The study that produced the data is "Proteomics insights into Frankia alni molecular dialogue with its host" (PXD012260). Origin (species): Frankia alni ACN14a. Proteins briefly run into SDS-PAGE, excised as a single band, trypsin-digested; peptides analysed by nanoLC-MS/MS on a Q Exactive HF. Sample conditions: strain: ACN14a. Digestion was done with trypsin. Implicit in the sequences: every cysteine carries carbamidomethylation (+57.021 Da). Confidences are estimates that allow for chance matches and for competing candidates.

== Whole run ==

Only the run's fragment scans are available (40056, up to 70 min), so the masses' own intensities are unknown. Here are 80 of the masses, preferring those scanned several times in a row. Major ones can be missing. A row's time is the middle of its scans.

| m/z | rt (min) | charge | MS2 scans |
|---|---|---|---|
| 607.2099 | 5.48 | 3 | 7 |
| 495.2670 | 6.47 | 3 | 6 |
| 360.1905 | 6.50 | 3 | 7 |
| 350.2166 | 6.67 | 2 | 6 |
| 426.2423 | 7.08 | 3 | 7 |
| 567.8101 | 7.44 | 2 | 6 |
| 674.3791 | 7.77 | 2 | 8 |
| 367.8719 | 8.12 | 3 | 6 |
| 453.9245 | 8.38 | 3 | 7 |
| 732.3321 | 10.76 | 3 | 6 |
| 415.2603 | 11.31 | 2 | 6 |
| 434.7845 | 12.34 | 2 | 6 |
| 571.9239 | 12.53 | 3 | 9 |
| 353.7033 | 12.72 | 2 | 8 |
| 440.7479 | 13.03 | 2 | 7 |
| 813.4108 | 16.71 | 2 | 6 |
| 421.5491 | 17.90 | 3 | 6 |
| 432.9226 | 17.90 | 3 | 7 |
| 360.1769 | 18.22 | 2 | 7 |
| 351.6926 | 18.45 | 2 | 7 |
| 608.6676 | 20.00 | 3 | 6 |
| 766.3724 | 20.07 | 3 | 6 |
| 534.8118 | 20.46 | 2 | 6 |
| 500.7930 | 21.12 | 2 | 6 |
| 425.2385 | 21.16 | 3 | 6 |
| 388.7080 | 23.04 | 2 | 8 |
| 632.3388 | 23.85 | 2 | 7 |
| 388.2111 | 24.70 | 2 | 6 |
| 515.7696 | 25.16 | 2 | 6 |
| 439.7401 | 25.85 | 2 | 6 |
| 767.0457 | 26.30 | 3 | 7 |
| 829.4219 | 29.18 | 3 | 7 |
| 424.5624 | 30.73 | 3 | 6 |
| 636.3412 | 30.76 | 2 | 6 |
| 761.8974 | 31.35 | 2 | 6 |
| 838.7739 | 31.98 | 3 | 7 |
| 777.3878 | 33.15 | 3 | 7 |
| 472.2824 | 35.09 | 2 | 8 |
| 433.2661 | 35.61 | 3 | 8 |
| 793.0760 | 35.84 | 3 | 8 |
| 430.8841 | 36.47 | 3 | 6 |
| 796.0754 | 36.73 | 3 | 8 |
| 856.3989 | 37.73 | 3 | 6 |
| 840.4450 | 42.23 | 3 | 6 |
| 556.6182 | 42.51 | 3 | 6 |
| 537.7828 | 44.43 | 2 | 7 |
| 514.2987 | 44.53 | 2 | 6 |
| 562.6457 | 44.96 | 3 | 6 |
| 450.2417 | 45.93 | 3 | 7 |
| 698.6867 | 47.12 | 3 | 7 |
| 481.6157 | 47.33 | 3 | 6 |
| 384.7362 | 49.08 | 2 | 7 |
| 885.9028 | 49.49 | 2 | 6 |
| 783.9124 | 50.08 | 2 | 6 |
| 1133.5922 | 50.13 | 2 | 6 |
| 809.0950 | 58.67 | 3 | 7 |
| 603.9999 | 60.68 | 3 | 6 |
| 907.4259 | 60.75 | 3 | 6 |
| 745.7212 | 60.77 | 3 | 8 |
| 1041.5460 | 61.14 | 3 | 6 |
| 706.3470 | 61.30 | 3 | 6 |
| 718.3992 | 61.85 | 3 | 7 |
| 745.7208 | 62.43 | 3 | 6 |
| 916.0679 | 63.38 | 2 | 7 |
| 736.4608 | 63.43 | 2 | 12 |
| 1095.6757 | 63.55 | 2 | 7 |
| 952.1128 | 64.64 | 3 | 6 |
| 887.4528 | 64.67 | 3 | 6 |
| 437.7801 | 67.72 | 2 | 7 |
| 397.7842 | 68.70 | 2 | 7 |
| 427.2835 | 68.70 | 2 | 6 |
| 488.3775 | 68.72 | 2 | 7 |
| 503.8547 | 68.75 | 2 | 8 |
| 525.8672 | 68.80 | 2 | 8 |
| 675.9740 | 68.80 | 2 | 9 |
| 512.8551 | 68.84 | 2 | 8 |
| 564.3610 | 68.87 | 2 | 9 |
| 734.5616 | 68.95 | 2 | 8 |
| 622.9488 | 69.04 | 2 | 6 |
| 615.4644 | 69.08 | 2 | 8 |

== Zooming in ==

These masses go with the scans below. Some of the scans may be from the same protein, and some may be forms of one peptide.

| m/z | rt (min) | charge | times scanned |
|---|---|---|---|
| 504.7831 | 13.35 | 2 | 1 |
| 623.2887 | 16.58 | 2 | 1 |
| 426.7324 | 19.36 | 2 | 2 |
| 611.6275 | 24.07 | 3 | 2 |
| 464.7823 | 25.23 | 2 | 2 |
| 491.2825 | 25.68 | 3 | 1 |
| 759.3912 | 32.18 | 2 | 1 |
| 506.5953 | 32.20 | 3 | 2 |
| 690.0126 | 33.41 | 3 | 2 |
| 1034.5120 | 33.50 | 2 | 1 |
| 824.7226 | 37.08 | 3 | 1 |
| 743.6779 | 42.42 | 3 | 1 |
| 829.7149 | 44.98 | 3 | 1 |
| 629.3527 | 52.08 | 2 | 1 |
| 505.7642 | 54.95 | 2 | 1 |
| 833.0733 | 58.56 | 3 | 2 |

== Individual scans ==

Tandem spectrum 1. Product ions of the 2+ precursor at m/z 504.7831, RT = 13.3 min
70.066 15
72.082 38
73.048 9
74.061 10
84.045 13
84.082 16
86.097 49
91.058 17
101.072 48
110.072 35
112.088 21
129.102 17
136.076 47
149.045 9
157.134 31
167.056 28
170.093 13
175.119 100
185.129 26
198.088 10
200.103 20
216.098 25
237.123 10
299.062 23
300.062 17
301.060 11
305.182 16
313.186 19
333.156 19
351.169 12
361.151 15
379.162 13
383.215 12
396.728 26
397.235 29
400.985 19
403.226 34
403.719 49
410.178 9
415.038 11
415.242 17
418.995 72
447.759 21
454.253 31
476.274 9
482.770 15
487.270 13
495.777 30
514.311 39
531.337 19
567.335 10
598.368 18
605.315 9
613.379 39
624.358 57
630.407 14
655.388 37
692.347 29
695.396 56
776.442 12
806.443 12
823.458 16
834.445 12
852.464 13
Shortlist: {"GGTYVVTRR": "high, 99%"}
From: Deferrochelatase (FRAAL1401, Q0RQW3)
Annotation: 72.082 (immonium V), 74.061 (immonium T), 112.088 (immonium R-NH3), 136.076 (immonium Y), 175.119 (y1), 198.088 (b3-H2O), 216.098 (b3), 351.169 (a4), 361.151 (b4-H2O), 379.162 (b4), 397.235 (y6++), 415.242 (y3-NH3), 447.759 (y7++), 476.274 (y8++), 495.777 (prec-H2O++), 514.311 (y4-NH3), 531.337 (y4), 613.379 (y5-NH3), 630.407 (y5), 776.442 (y6-NH3), 834.445 (b8)

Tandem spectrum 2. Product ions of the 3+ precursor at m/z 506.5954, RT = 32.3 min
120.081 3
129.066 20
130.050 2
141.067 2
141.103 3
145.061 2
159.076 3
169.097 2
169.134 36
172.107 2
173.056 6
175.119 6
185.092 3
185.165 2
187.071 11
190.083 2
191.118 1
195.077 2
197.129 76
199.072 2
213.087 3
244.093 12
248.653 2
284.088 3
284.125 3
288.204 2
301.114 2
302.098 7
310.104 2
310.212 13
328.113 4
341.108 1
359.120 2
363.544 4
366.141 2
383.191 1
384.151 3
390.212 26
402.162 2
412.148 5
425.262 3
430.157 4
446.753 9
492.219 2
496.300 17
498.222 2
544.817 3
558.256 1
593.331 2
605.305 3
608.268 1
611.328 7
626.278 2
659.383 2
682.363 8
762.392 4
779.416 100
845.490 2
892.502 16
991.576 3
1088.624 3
Shortlist: {"GADGEPVIPADAHIR": "high, 99%"}
From: Deferrochelatase (FRAAL1401, Q0RQW3)
Annotation: 129.066 (b2), 141.103 (int(PA-CO)), 145.061 (int(DG-CO)), 159.076 (int(AD-CO)), 169.097 (int(PA)), 169.134 (int(PV-CO)), 173.056 (int(DG)), 175.119 (y1), 187.071 (int(AD)), 197.129 (int(PV)), 244.093 (b3), 248.653 (y4++), 284.088 (int(DGE-H2O)), 284.125 (int(GEP)), 288.204 (y2), 301.114 (b4), 302.098 (int(DGE)), 310.212 (int(PVI)), 383.191 (int(GEPV)), 390.212 (y7++), 402.162 (a5), 412.148 (b5-H2O), 425.262 (y3), 430.157 (b5), 446.753 (y8++), 492.219 (int(PADAH)), 496.300 (y4), 544.817 (y10++), 593.331 (int(PVIPAD)), 605.305 (int(PADAHI)), 608.268 (b7-H2O), 611.328 (y5), 626.278 (b7), 682.363 (y6), 762.392 (y7-NH3), 779.416 (y7), 892.502 (y8), 991.576 (y9), 1088.624 (y10)

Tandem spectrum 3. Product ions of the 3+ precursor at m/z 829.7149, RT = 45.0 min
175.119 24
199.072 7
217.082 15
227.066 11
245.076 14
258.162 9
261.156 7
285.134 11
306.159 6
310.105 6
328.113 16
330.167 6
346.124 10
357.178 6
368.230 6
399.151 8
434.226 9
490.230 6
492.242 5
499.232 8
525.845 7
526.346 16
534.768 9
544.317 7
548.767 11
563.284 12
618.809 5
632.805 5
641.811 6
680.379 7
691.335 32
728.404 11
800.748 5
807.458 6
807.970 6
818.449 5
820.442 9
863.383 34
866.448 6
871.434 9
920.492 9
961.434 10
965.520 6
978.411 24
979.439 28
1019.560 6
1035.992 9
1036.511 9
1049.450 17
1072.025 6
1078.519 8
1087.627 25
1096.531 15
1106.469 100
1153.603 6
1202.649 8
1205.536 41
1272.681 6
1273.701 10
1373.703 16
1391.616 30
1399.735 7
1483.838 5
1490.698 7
Shortlist: {"EDTASLDKHVWVGADGDQAWMR": "high, 99%"}
From: Deferrochelatase (FRAAL1401, Q0RQW3)
Annotation: 175.119 (y1), 217.082 (a2), 227.066 (b2-H2O), 245.076 (b2), 306.159 (y2), 328.113 (b3-H2O), 346.124 (b3), 399.151 (b4-H2O), 490.230 (b9-H2O++), 492.242 (y3), 499.232 (b9++), 548.767 (b10++), 563.284 (y4), 632.805 (b11-H2O++), 641.811 (b11++), 691.335 (y5), 863.383 (y7), 978.411 (y8), 979.439 (b9-H2O), 1035.992 (y18++), 1049.450 (y9), 1078.519 (b10-H2O), 1096.531 (b10), 1106.469 (y10), 1205.536 (y11), 1391.616 (y12), 1490.698 (y13)

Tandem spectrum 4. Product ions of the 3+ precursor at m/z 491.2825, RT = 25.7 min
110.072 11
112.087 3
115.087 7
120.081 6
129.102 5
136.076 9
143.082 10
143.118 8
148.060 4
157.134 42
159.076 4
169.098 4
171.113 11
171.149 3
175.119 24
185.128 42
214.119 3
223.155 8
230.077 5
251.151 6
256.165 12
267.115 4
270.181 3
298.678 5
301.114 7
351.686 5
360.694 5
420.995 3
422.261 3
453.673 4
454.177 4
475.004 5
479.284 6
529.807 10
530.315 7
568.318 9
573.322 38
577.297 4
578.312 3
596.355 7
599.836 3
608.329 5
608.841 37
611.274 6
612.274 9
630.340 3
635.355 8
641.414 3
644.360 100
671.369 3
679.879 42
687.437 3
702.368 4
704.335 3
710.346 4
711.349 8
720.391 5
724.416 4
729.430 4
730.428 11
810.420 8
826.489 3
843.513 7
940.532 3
Shortlist: {"LAAASTNGGATILRR": "high, 99%"}
From: Deferrochelatase (FRAAL1401, Q0RQW3)
Annotation: 112.087 (immonium R-NH3), 115.087 (int(AA-CO)), 143.082 (int(AA)), 157.134 (a2), 159.076 (int(AS)), 175.119 (y1), 185.128 (b2), 214.119 (int(AAA)), 256.165 (b3), 422.261 (y8++), 479.284 (y9++), 529.807 (y10++), 573.322 (y11++), 599.836 (y12-H2O++), 608.841 (y12++), 635.355 (y13-H2O++), 641.414 (y5-NH3), 644.360 (y13++), 671.369 (y14-NH3++), 679.879 (y14++), 826.489 (y8-NH3), 843.513 (y8), 940.532 (y9-NH3)

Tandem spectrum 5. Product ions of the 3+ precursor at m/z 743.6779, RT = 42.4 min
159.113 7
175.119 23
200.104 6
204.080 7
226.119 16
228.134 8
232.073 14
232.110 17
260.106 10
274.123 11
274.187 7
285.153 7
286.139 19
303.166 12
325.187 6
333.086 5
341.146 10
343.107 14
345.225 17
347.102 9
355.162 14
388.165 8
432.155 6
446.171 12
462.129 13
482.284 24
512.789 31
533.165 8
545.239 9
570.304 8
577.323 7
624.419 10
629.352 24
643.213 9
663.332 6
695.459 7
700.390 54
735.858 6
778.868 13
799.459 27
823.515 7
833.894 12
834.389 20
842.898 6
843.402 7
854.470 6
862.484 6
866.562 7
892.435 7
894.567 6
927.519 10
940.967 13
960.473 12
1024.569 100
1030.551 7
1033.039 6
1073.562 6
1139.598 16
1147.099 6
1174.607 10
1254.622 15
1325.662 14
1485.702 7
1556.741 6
Shortlist: {"GDLCVQACADDPQVAFHAVR": "high, 99%"}
From: Deferrochelatase (FRAAL1401, Q0RQW3)
Annotation: 175.119 (y1), 200.104 (int(QA)), 204.080 (int(AC-CO)), 226.119 (int(PQ)), 228.134 (int(VQ)), 232.073 (int(AC)), 232.110 (int(CV-CO)), 260.106 (int(CV)), 274.123 (int(LC)), 274.187 (y2), 286.139 (b3), 325.187 (int(PQV)), 341.146 (int(DPQ)), 345.225 (y3), 347.102 (int(CAD)), 388.165 (int(CVQ)), 446.171 (b4), 462.129 (int(CADD)), 482.284 (y4), 512.789 (y9++), 545.239 (b5), 570.304 (y10++), 629.352 (y5), 663.332 (y12++), 700.390 (y6), 778.868 (y14++), 799.459 (y7), 833.894 (y15-H2O++), 834.389 (y15-NH3++), 842.898 (y15++), 843.402 (y15++ isotope), 892.435 (y16++), 927.519 (y8), 1024.569 (y9), 1139.598 (y10), 1254.622 (y11), 1325.662 (y12), 1485.702 (y13), 1556.741 (y14)

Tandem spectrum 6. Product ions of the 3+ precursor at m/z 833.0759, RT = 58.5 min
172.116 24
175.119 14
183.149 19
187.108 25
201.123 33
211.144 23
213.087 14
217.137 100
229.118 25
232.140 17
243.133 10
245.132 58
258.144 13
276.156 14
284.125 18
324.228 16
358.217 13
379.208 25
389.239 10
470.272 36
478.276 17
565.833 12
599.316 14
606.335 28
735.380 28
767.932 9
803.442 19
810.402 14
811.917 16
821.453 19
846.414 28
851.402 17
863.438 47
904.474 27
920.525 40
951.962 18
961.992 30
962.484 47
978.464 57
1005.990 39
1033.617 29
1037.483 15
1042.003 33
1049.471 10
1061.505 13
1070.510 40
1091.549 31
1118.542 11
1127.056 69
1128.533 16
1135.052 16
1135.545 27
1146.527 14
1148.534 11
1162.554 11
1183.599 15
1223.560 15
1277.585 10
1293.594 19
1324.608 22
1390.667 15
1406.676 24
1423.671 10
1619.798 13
Shortlist: {"MLLESWDRDFLLDQEQVFGR": "high, 99%"}
From: Deferrochelatase (FRAAL1401, Q0RQW3)
Annotation: 175.119 (y1), 201.123 (int(LD-CO)), 217.137 (a2), 229.118 (int(LD)), 232.140 (y2), 243.133 (int(LE)), 245.132 (b2), 358.217 (b3), 379.208 (y3), 478.276 (y4), 606.335 (y5), 735.380 (y6), 811.917 (y13++), 846.414 (y7-NH3), 863.438 (y7), 978.464 (y8), 1005.990 (y16++), 1061.505 (y17-H2O++), 1070.510 (y17++), 1091.549 (y9), 1118.542 (y18-NH3++), 1127.056 (y18++), 1146.527 (b9), 1183.599 (y19++), 1293.594 (b10), 1406.676 (b11)

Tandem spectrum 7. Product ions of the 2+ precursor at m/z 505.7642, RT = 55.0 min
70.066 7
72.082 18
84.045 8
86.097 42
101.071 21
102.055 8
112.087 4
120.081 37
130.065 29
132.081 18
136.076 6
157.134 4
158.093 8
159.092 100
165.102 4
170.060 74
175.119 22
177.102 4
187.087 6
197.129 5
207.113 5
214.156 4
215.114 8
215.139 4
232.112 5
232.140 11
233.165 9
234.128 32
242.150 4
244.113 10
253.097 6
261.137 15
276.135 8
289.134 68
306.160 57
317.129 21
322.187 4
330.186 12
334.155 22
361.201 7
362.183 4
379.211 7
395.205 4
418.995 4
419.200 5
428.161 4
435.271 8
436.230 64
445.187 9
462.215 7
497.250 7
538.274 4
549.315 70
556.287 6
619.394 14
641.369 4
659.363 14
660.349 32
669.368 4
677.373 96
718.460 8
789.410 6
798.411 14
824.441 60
Shortlist: {"WFQLGFGR": "high, 99%"}
From: Deferrochelatase (FRAAL1401, Q0RQW3)
Annotation: 84.045 (immonium Q-NH3), 86.097 (immonium L/I), 101.071 (immonium Q), 112.087 (immonium R-NH3), 120.081 (immonium F), 158.093 (y1-NH3), 159.092 (immonium W), 175.119 (y1), 214.156 (int(QL-CO)), 215.114 (y2-NH3), 232.140 (y2), 242.150 (int(QL)), 276.135 (int(FQ)), 306.160 (a2), 334.155 (b2), 361.201 (y3-H2O), 362.183 (y3-NH3), 379.211 (y3), 419.200 (y4-NH3), 436.230 (y4), 445.187 (b3-NH3), 462.215 (b3), 497.250 (prec-NH3++), 549.315 (y5), 660.349 (y6-NH3), 677.373 (y6), 824.441 (y7)
Likely co-fragmented peptide: SRGPASLEVLALFR [z=3] - 322.187 (y2), 435.271 (y3), 556.287 (b6), 619.394 (y5), 669.368 (b7), 718.460 (y6), 798.411 (b8)

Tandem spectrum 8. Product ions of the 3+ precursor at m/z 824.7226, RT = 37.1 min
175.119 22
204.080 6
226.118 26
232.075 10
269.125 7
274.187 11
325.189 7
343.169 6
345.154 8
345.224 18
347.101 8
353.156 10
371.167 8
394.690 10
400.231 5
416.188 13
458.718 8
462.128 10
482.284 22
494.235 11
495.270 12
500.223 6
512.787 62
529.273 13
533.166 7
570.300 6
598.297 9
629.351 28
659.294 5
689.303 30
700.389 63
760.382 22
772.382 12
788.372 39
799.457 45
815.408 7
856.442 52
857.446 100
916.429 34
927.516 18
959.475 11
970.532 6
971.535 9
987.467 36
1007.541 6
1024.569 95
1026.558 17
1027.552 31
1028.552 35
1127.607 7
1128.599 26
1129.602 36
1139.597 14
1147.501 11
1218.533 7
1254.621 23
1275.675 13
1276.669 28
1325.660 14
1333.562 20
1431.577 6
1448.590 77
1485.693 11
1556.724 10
Against scan 5, this peptide measures about 243.13 Da heavier. The peaks in common include that scan's y9, y9++, y10, y10++, y11, y12, y13 and y14. Moved by the same mass: scan 5's b3 to 529.273 (b5 here), b4 to 689.303 (b6 here), b5 to 788.372 (b7 here).
Shortlist: {"SRGDLCVQACADDPQVAFHAVR": "high, 99%"}
From: Deferrochelatase (FRAAL1401, Q0RQW3)
Annotation: 175.119 (y1), 204.080 (int(AC-CO)), 226.118 (int(PQ)), 232.075 (int(AC)), 274.187 (y2), 325.189 (int(PQV)), 345.154 (b6++), 345.224 (y3), 347.101 (int(CAD)), 394.690 (b7++), 400.231 (y7++), 416.188 (b4), 458.718 (b8++), 462.128 (int(CADD)), 482.284 (y4), 494.235 (b9++), 512.787 (y9++), 529.273 (b5), 570.300 (y10++), 629.351 (y5), 689.303 (b6), 700.389 (y6), 760.382 (a7), 788.372 (b7), 799.457 (y7), 916.429 (b8), 927.516 (y8), 959.475 (a9), 987.467 (b9), 1007.541 (y9-NH3), 1024.569 (y9), 1139.597 (y10), 1147.501 (b10), 1218.533 (b11), 1254.621 (y11), 1325.660 (y12), 1333.562 (b12), 1448.590 (b13), 1485.693 (y13), 1556.724 (y14)

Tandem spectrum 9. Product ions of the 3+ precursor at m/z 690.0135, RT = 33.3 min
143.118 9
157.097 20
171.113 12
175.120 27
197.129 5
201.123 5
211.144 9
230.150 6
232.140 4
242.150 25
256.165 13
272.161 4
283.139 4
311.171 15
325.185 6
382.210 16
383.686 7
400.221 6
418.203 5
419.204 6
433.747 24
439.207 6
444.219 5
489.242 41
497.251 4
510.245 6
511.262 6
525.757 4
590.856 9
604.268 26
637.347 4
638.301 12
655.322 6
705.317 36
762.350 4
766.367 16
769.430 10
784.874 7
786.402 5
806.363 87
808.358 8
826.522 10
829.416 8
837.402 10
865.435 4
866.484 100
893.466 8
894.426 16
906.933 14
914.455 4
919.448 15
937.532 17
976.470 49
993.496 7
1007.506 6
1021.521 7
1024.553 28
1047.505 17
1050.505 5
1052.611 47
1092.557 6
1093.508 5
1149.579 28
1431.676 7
Shortlist: {"GVVPFHGAQQAGITTDAQDR": "high, 99%"}
From: Deferrochelatase (FRAAL1401, Q0RQW3)
Annotation: 157.097 (b2), 175.120 (y1), 197.129 (int(VP)), 256.165 (b3), 272.161 (int(GIT)), 418.203 (y3), 439.207 (int(PFHG)), 489.242 (y4), 510.245 (int(PFHGA)), 511.262 (b10++), 604.268 (y5), 637.347 (b6), 638.301 (int(PFHGAQ)), 705.317 (y6), 784.874 (y15++), 806.363 (y7), 893.466 (b9), 906.933 (y17++), 919.448 (y8), 976.470 (y9), 1021.521 (b10), 1047.505 (y10), 1092.557 (b11), 1149.579 (b12), 1431.676 (y14)
Likely co-fragmented peptide: VAALSAPPAAGVQAR [z=2] - 171.113 (b2), 242.150 (b3), 769.430 (y8), 866.484 (y9), 1024.553 (y11)

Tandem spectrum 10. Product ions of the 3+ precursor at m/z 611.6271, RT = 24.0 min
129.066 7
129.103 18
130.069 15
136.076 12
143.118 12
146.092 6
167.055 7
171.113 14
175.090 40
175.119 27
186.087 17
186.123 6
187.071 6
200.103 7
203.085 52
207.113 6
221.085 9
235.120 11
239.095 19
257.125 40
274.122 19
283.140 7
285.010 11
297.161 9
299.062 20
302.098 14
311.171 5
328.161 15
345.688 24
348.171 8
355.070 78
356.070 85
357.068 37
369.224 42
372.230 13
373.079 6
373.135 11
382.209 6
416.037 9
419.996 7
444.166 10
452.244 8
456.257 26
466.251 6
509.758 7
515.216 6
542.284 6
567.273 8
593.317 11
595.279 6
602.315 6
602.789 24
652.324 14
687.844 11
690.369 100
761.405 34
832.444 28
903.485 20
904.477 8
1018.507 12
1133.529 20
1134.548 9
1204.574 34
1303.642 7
Shortlist: {"MAAGQAVADDAAAPHSPPR": "high, 99%"}
From: Deferrochelatase (FRAAL1401, Q0RQW3)
Annotation: 129.066 (int(AG)), 143.118 (int(AV-CO)), 171.113 (int(AV)), 175.090 (a2), 175.119 (y1), 186.087 (int(GQ)), 187.071 (int(AD)), 200.103 (int(QA)), 203.085 (b2), 235.120 (int(PH)), 257.125 (int(AGQ)), 274.122 (b3), 297.161 (y5++), 302.098 (int(ADD)), 311.171 (int(AAAP)), 328.161 (int(AAGQ)), 345.688 (y6++), 369.224 (y3), 373.135 (int(ADDA)), 452.244 (y9++), 456.257 (y4), 509.758 (y10++), 567.273 (y11++), 593.317 (y5), 602.789 (y12++), 652.324 (y13++), 687.844 (y14++), 690.369 (y6), 761.405 (y7), 832.444 (y8), 903.485 (y9), 1018.507 (y10), 1133.529 (y11), 1204.574 (y12), 1303.642 (y13)

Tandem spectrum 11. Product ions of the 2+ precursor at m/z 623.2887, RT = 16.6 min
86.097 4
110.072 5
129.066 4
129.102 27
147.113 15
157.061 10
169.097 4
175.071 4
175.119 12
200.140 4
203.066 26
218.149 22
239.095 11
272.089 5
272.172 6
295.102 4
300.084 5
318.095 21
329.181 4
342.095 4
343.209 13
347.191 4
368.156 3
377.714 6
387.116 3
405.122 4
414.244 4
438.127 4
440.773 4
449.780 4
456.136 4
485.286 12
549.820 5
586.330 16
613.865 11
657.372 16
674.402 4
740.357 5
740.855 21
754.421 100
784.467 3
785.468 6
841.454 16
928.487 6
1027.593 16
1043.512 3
Shortlist: {"SDDSSPATAAAPR": "high, 99%"}
From: Deferrochelatase (FRAAL1401, Q0RQW3)
Annotation: 169.097 (int(PA)), 175.071 (a2), 175.119 (y1), 203.066 (b2), 272.172 (y2), 300.084 (b3-H2O), 318.095 (b3), 343.209 (y3), 377.714 (y8++), 387.116 (b4-H2O), 405.122 (b4), 414.244 (y4), 485.286 (y5), 586.330 (y6), 657.372 (y7), 754.421 (y8), 841.454 (y9), 928.487 (y10), 1043.512 (y11)

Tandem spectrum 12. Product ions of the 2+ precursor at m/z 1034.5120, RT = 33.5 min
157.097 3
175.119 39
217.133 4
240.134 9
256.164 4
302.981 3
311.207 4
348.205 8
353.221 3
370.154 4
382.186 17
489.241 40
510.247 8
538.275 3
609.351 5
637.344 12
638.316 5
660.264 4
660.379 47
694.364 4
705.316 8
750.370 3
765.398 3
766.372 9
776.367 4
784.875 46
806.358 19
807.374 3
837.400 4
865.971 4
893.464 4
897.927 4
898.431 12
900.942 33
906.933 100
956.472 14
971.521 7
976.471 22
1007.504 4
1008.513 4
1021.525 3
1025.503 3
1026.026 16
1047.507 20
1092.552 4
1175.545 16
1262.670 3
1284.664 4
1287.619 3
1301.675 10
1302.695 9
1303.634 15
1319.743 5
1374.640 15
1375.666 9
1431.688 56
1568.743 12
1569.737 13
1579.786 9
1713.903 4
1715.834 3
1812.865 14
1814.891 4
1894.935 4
The same neutral mass as scan 9, at another charge and at about the same time. Recurring here: scan 9's y4, y6, y7, y9, y10, y14, y15++ and y17++.
Shortlist: {"GVVPFHGAQQAGITTDAQDR": "high, 99%"}
From: Deferrochelatase (FRAAL1401, Q0RQW3)
Annotation: 157.097 (b2), 175.119 (y1), 256.164 (b3), 353.221 (b4), 382.186 (int(PFH)), 489.241 (y4), 510.247 (int(PFHGA)), 538.275 (b11-NH3++), 609.351 (a6), 637.344 (b6), 694.364 (b7), 705.316 (y6), 765.398 (b8), 776.367 (y15-NH3++), 784.875 (y15++), 806.358 (y7), 893.464 (b9), 897.927 (y17-H2O++), 898.431 (y17-NH3++), 906.933 (y17++), 956.472 (y18++), 976.471 (y9), 1021.525 (b10), 1025.503 (prec-H2O++), 1047.507 (y10), 1092.552 (b11), 1175.545 (y11), 1262.670 (b13), 1303.634 (y12), 1374.640 (y13), 1431.688 (y14), 1568.743 (y15), 1569.737 (y15 isotope), 1579.786 (b16), 1715.834 (y16), 1812.865 (y17), 1894.935 (y18-NH3)

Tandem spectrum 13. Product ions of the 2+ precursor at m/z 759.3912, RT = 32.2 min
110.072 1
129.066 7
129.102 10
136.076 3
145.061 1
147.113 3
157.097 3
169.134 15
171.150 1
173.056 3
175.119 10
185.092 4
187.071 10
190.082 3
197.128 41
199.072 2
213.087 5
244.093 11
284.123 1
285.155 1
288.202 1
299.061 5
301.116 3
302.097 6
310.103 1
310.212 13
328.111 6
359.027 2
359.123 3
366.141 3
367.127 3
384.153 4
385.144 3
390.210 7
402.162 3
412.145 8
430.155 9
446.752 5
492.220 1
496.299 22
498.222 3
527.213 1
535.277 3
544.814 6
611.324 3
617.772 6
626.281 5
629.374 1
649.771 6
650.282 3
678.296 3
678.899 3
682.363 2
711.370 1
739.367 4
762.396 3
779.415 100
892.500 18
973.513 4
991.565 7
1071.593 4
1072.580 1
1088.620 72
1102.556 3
Same neutral mass as scan 2, at another charge and at about the same time. Shared peaks include scan 2's y6, y7, y7++, y8, y8++, y9, y10 and y10++.
Shortlist: {"GADGEPVIPADAHIR": "high, 99%"}
From: Deferrochelatase (FRAAL1401, Q0RQW3)
Annotation: 110.072 (immonium H), 129.066 (b2), 145.061 (int(DG-CO)), 169.134 (int(PV-CO)), 173.056 (int(DG)), 175.119 (y1), 187.071 (int(AD)), 197.128 (int(PV)), 244.093 (b3), 284.123 (int(GEP)), 288.202 (y2), 301.116 (b4), 302.097 (int(DGE)), 310.212 (int(PVI)), 390.210 (y7++), 402.162 (a5), 412.145 (b5-H2O), 430.155 (b5), 446.752 (y8++), 492.220 (int(PADAH)), 496.299 (y4), 527.213 (b6), 544.814 (y10++), 611.324 (y5), 626.281 (b7), 682.363 (y6), 711.370 (a8), 739.367 (b8), 762.396 (y7-NH3), 779.415 (y7), 892.500 (y8), 991.565 (y9), 1071.593 (y10-NH3), 1088.620 (y10)

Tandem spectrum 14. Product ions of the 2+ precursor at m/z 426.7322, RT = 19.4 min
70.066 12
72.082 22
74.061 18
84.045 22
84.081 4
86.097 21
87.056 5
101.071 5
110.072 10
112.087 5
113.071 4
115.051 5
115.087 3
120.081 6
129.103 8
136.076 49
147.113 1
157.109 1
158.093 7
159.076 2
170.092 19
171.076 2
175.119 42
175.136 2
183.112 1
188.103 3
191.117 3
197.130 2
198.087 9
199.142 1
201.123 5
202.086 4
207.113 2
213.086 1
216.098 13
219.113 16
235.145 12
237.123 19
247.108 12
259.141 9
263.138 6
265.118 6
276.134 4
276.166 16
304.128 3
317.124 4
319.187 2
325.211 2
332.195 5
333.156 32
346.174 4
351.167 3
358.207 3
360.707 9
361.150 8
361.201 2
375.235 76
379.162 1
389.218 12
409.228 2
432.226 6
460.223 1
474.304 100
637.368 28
Compared with scan 1, the neutral mass is about 156.10 Da lighter. Recurring here: scan 1's b3, b4 and y1. Moved by the same mass, divided by the ion's charge: scan 1's y4 to 375.235 (y3 here), y5 to 474.304 (y4 here), y6++ to 319.187 (y5++ here).
Shortlist: {"GGTYVVTR": "high, 99%"}
From: Deferrochelatase (FRAAL1401, Q0RQW3)
Annotation: 72.082 (immonium V), 74.061 (immonium T), 87.056 (a2), 112.087 (immonium R-NH3), 115.051 (b2), 136.076 (immonium Y), 157.109 (y1-H2O), 158.093 (y1-NH3), 159.076 (int(GT)), 175.119 (y1), 183.112 (int(VT-H2O)), 188.103 (a3), 198.087 (b3-H2O), 199.142 (int(VV)), 201.123 (int(VT)), 216.098 (b3), 235.145 (int(YV-CO)), 237.123 (int(TY-CO)), 247.108 (int(TY-H2O)), 259.141 (y2-NH3), 263.138 (int(YV)), 265.118 (int(TY)), 276.166 (y2), 319.187 (y5++), 351.167 (a4), 358.207 (y3-NH3), 360.707 (y6-H2O++), 361.150 (b4-H2O), 361.201 (y6-NH3++), 375.235 (y3), 379.162 (b4), 389.218 (y7-H2O++), 460.223 (b5-H2O), 474.304 (y4), 637.368 (y5)

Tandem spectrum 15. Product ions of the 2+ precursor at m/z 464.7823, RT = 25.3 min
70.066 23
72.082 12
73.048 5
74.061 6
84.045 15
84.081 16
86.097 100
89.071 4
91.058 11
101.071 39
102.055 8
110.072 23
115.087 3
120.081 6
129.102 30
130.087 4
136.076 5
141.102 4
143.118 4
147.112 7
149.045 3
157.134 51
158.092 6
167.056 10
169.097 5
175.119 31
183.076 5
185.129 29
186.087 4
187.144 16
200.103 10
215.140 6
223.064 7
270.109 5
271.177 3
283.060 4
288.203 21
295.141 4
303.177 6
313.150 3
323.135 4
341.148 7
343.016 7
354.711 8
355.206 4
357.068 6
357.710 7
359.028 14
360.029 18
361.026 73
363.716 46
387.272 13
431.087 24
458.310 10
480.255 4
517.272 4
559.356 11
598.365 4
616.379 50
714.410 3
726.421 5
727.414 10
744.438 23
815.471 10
Shortlist: {"LAQGTAVLR": "high, 99%"}
From: Deferrochelatase (FRAAL1401, Q0RQW3)
Annotation: 72.082 (immonium V), 74.061 (immonium T), 84.045 (immonium Q-NH3), 86.097 (immonium L/I), 101.071 (immonium Q), 157.134 (a2), 158.092 (y1-NH3), 175.119 (y1), 185.129 (b2), 186.087 (int(QG)), 200.103 (int(AQ)), 271.177 (y2-NH3), 288.203 (y2), 363.716 (y7-H2O++), 387.272 (y3), 458.310 (y4), 559.356 (y5), 598.365 (y6-H2O), 616.379 (y6), 726.421 (y7-H2O), 727.414 (y7-NH3), 744.438 (y7), 815.471 (y8)

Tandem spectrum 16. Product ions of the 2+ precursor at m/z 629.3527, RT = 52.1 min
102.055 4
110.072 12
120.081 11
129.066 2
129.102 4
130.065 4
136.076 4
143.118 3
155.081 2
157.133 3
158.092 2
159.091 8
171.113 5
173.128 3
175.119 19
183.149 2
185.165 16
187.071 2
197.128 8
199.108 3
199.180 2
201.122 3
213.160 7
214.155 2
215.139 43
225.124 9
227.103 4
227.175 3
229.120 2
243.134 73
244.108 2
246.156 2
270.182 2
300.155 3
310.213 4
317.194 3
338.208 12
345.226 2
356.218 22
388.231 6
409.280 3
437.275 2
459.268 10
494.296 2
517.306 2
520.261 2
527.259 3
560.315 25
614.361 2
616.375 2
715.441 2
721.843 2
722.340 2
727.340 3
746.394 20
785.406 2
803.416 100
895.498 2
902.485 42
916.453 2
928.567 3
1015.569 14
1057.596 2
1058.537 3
Shortlist: {"ELLVGWTAAAAR": "high, 99%"}
From: Deferrochelatase (FRAAL1401, Q0RQW3)
Annotation: 102.055 (a1), 158.092 (y1-NH3), 159.091 (immonium W), 175.119 (y1), 185.165 (int(LV-CO)), 199.180 (int(LL-CO)), 213.160 (int(LV)), 215.139 (a2), 225.124 (b2-H2O), 227.175 (int(LL)), 243.134 (b2), 244.108 (int(GW)), 246.156 (y2), 270.182 (int(LVG)), 317.194 (y3), 338.208 (b3-H2O), 356.218 (b3), 388.231 (y4), 437.275 (b4-H2O), 459.268 (y5), 494.296 (b5-H2O), 560.315 (y6), 746.394 (y7), 785.406 (y8-H2O), 803.416 (y8), 902.485 (y9), 1015.569 (y10)

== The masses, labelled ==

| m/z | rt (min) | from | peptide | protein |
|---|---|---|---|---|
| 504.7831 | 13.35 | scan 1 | GGTYVVTRR | Deferrochelatase (Q0RQW3) |
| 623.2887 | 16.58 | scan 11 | SDDSSPATAAAPR | Deferrochelatase (Q0RQW3) |
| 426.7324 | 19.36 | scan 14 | GGTYVVTR | Deferrochelatase (Q0RQW3) |
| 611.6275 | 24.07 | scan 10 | MAAGQAVADDAAAPHSPPR | Deferrochelatase (Q0RQW3) |
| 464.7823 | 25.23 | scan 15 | LAQGTAVLR | Deferrochelatase (Q0RQW3) |
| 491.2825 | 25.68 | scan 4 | LAAASTNGGATILRR | Deferrochelatase (Q0RQW3) |
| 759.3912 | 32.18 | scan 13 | GADGEPVIPADAHIR | Deferrochelatase (Q0RQW3) |
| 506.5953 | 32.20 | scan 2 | GADGEPVIPADAHIR | Deferrochelatase (Q0RQW3) |
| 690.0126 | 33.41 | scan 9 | GVVPFHGAQQAGITTDAQDR | Deferrochelatase (Q0RQW3) |
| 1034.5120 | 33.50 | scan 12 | GVVPFHGAQQAGITTDAQDR | Deferrochelatase (Q0RQW3) |
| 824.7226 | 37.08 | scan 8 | SRGDLCVQACADDPQVAFHAVR | Deferrochelatase (Q0RQW3) |
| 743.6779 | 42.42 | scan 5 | GDLCVQACADDPQVAFHAVR | Deferrochelatase (Q0RQW3) |
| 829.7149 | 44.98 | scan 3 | EDTASLDKHVWVGADGDQAWMR | Deferrochelatase (Q0RQW3) |
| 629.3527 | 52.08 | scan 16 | ELLVGWTAAAAR | Deferrochelatase (Q0RQW3) |
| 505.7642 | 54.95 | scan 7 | WFQLGFGR | Deferrochelatase (Q0RQW3) |
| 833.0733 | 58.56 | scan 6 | MLLESWDRDFLLDQEQVFGR | Deferrochelatase (Q0RQW3) |

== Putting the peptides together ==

- Scans 1, 2, 3, 4, 5, 6, 7, 8, 9, 10, 11, 12, 13, 14, 15 and 16: 14 peptides of Deferrochelatase (FRAAL1401, Q0RQW3). These scans cover residues 27-59, 78-108, 162-183, 188-204, 231-261, 264-283 and 306-335 of its 412 residues.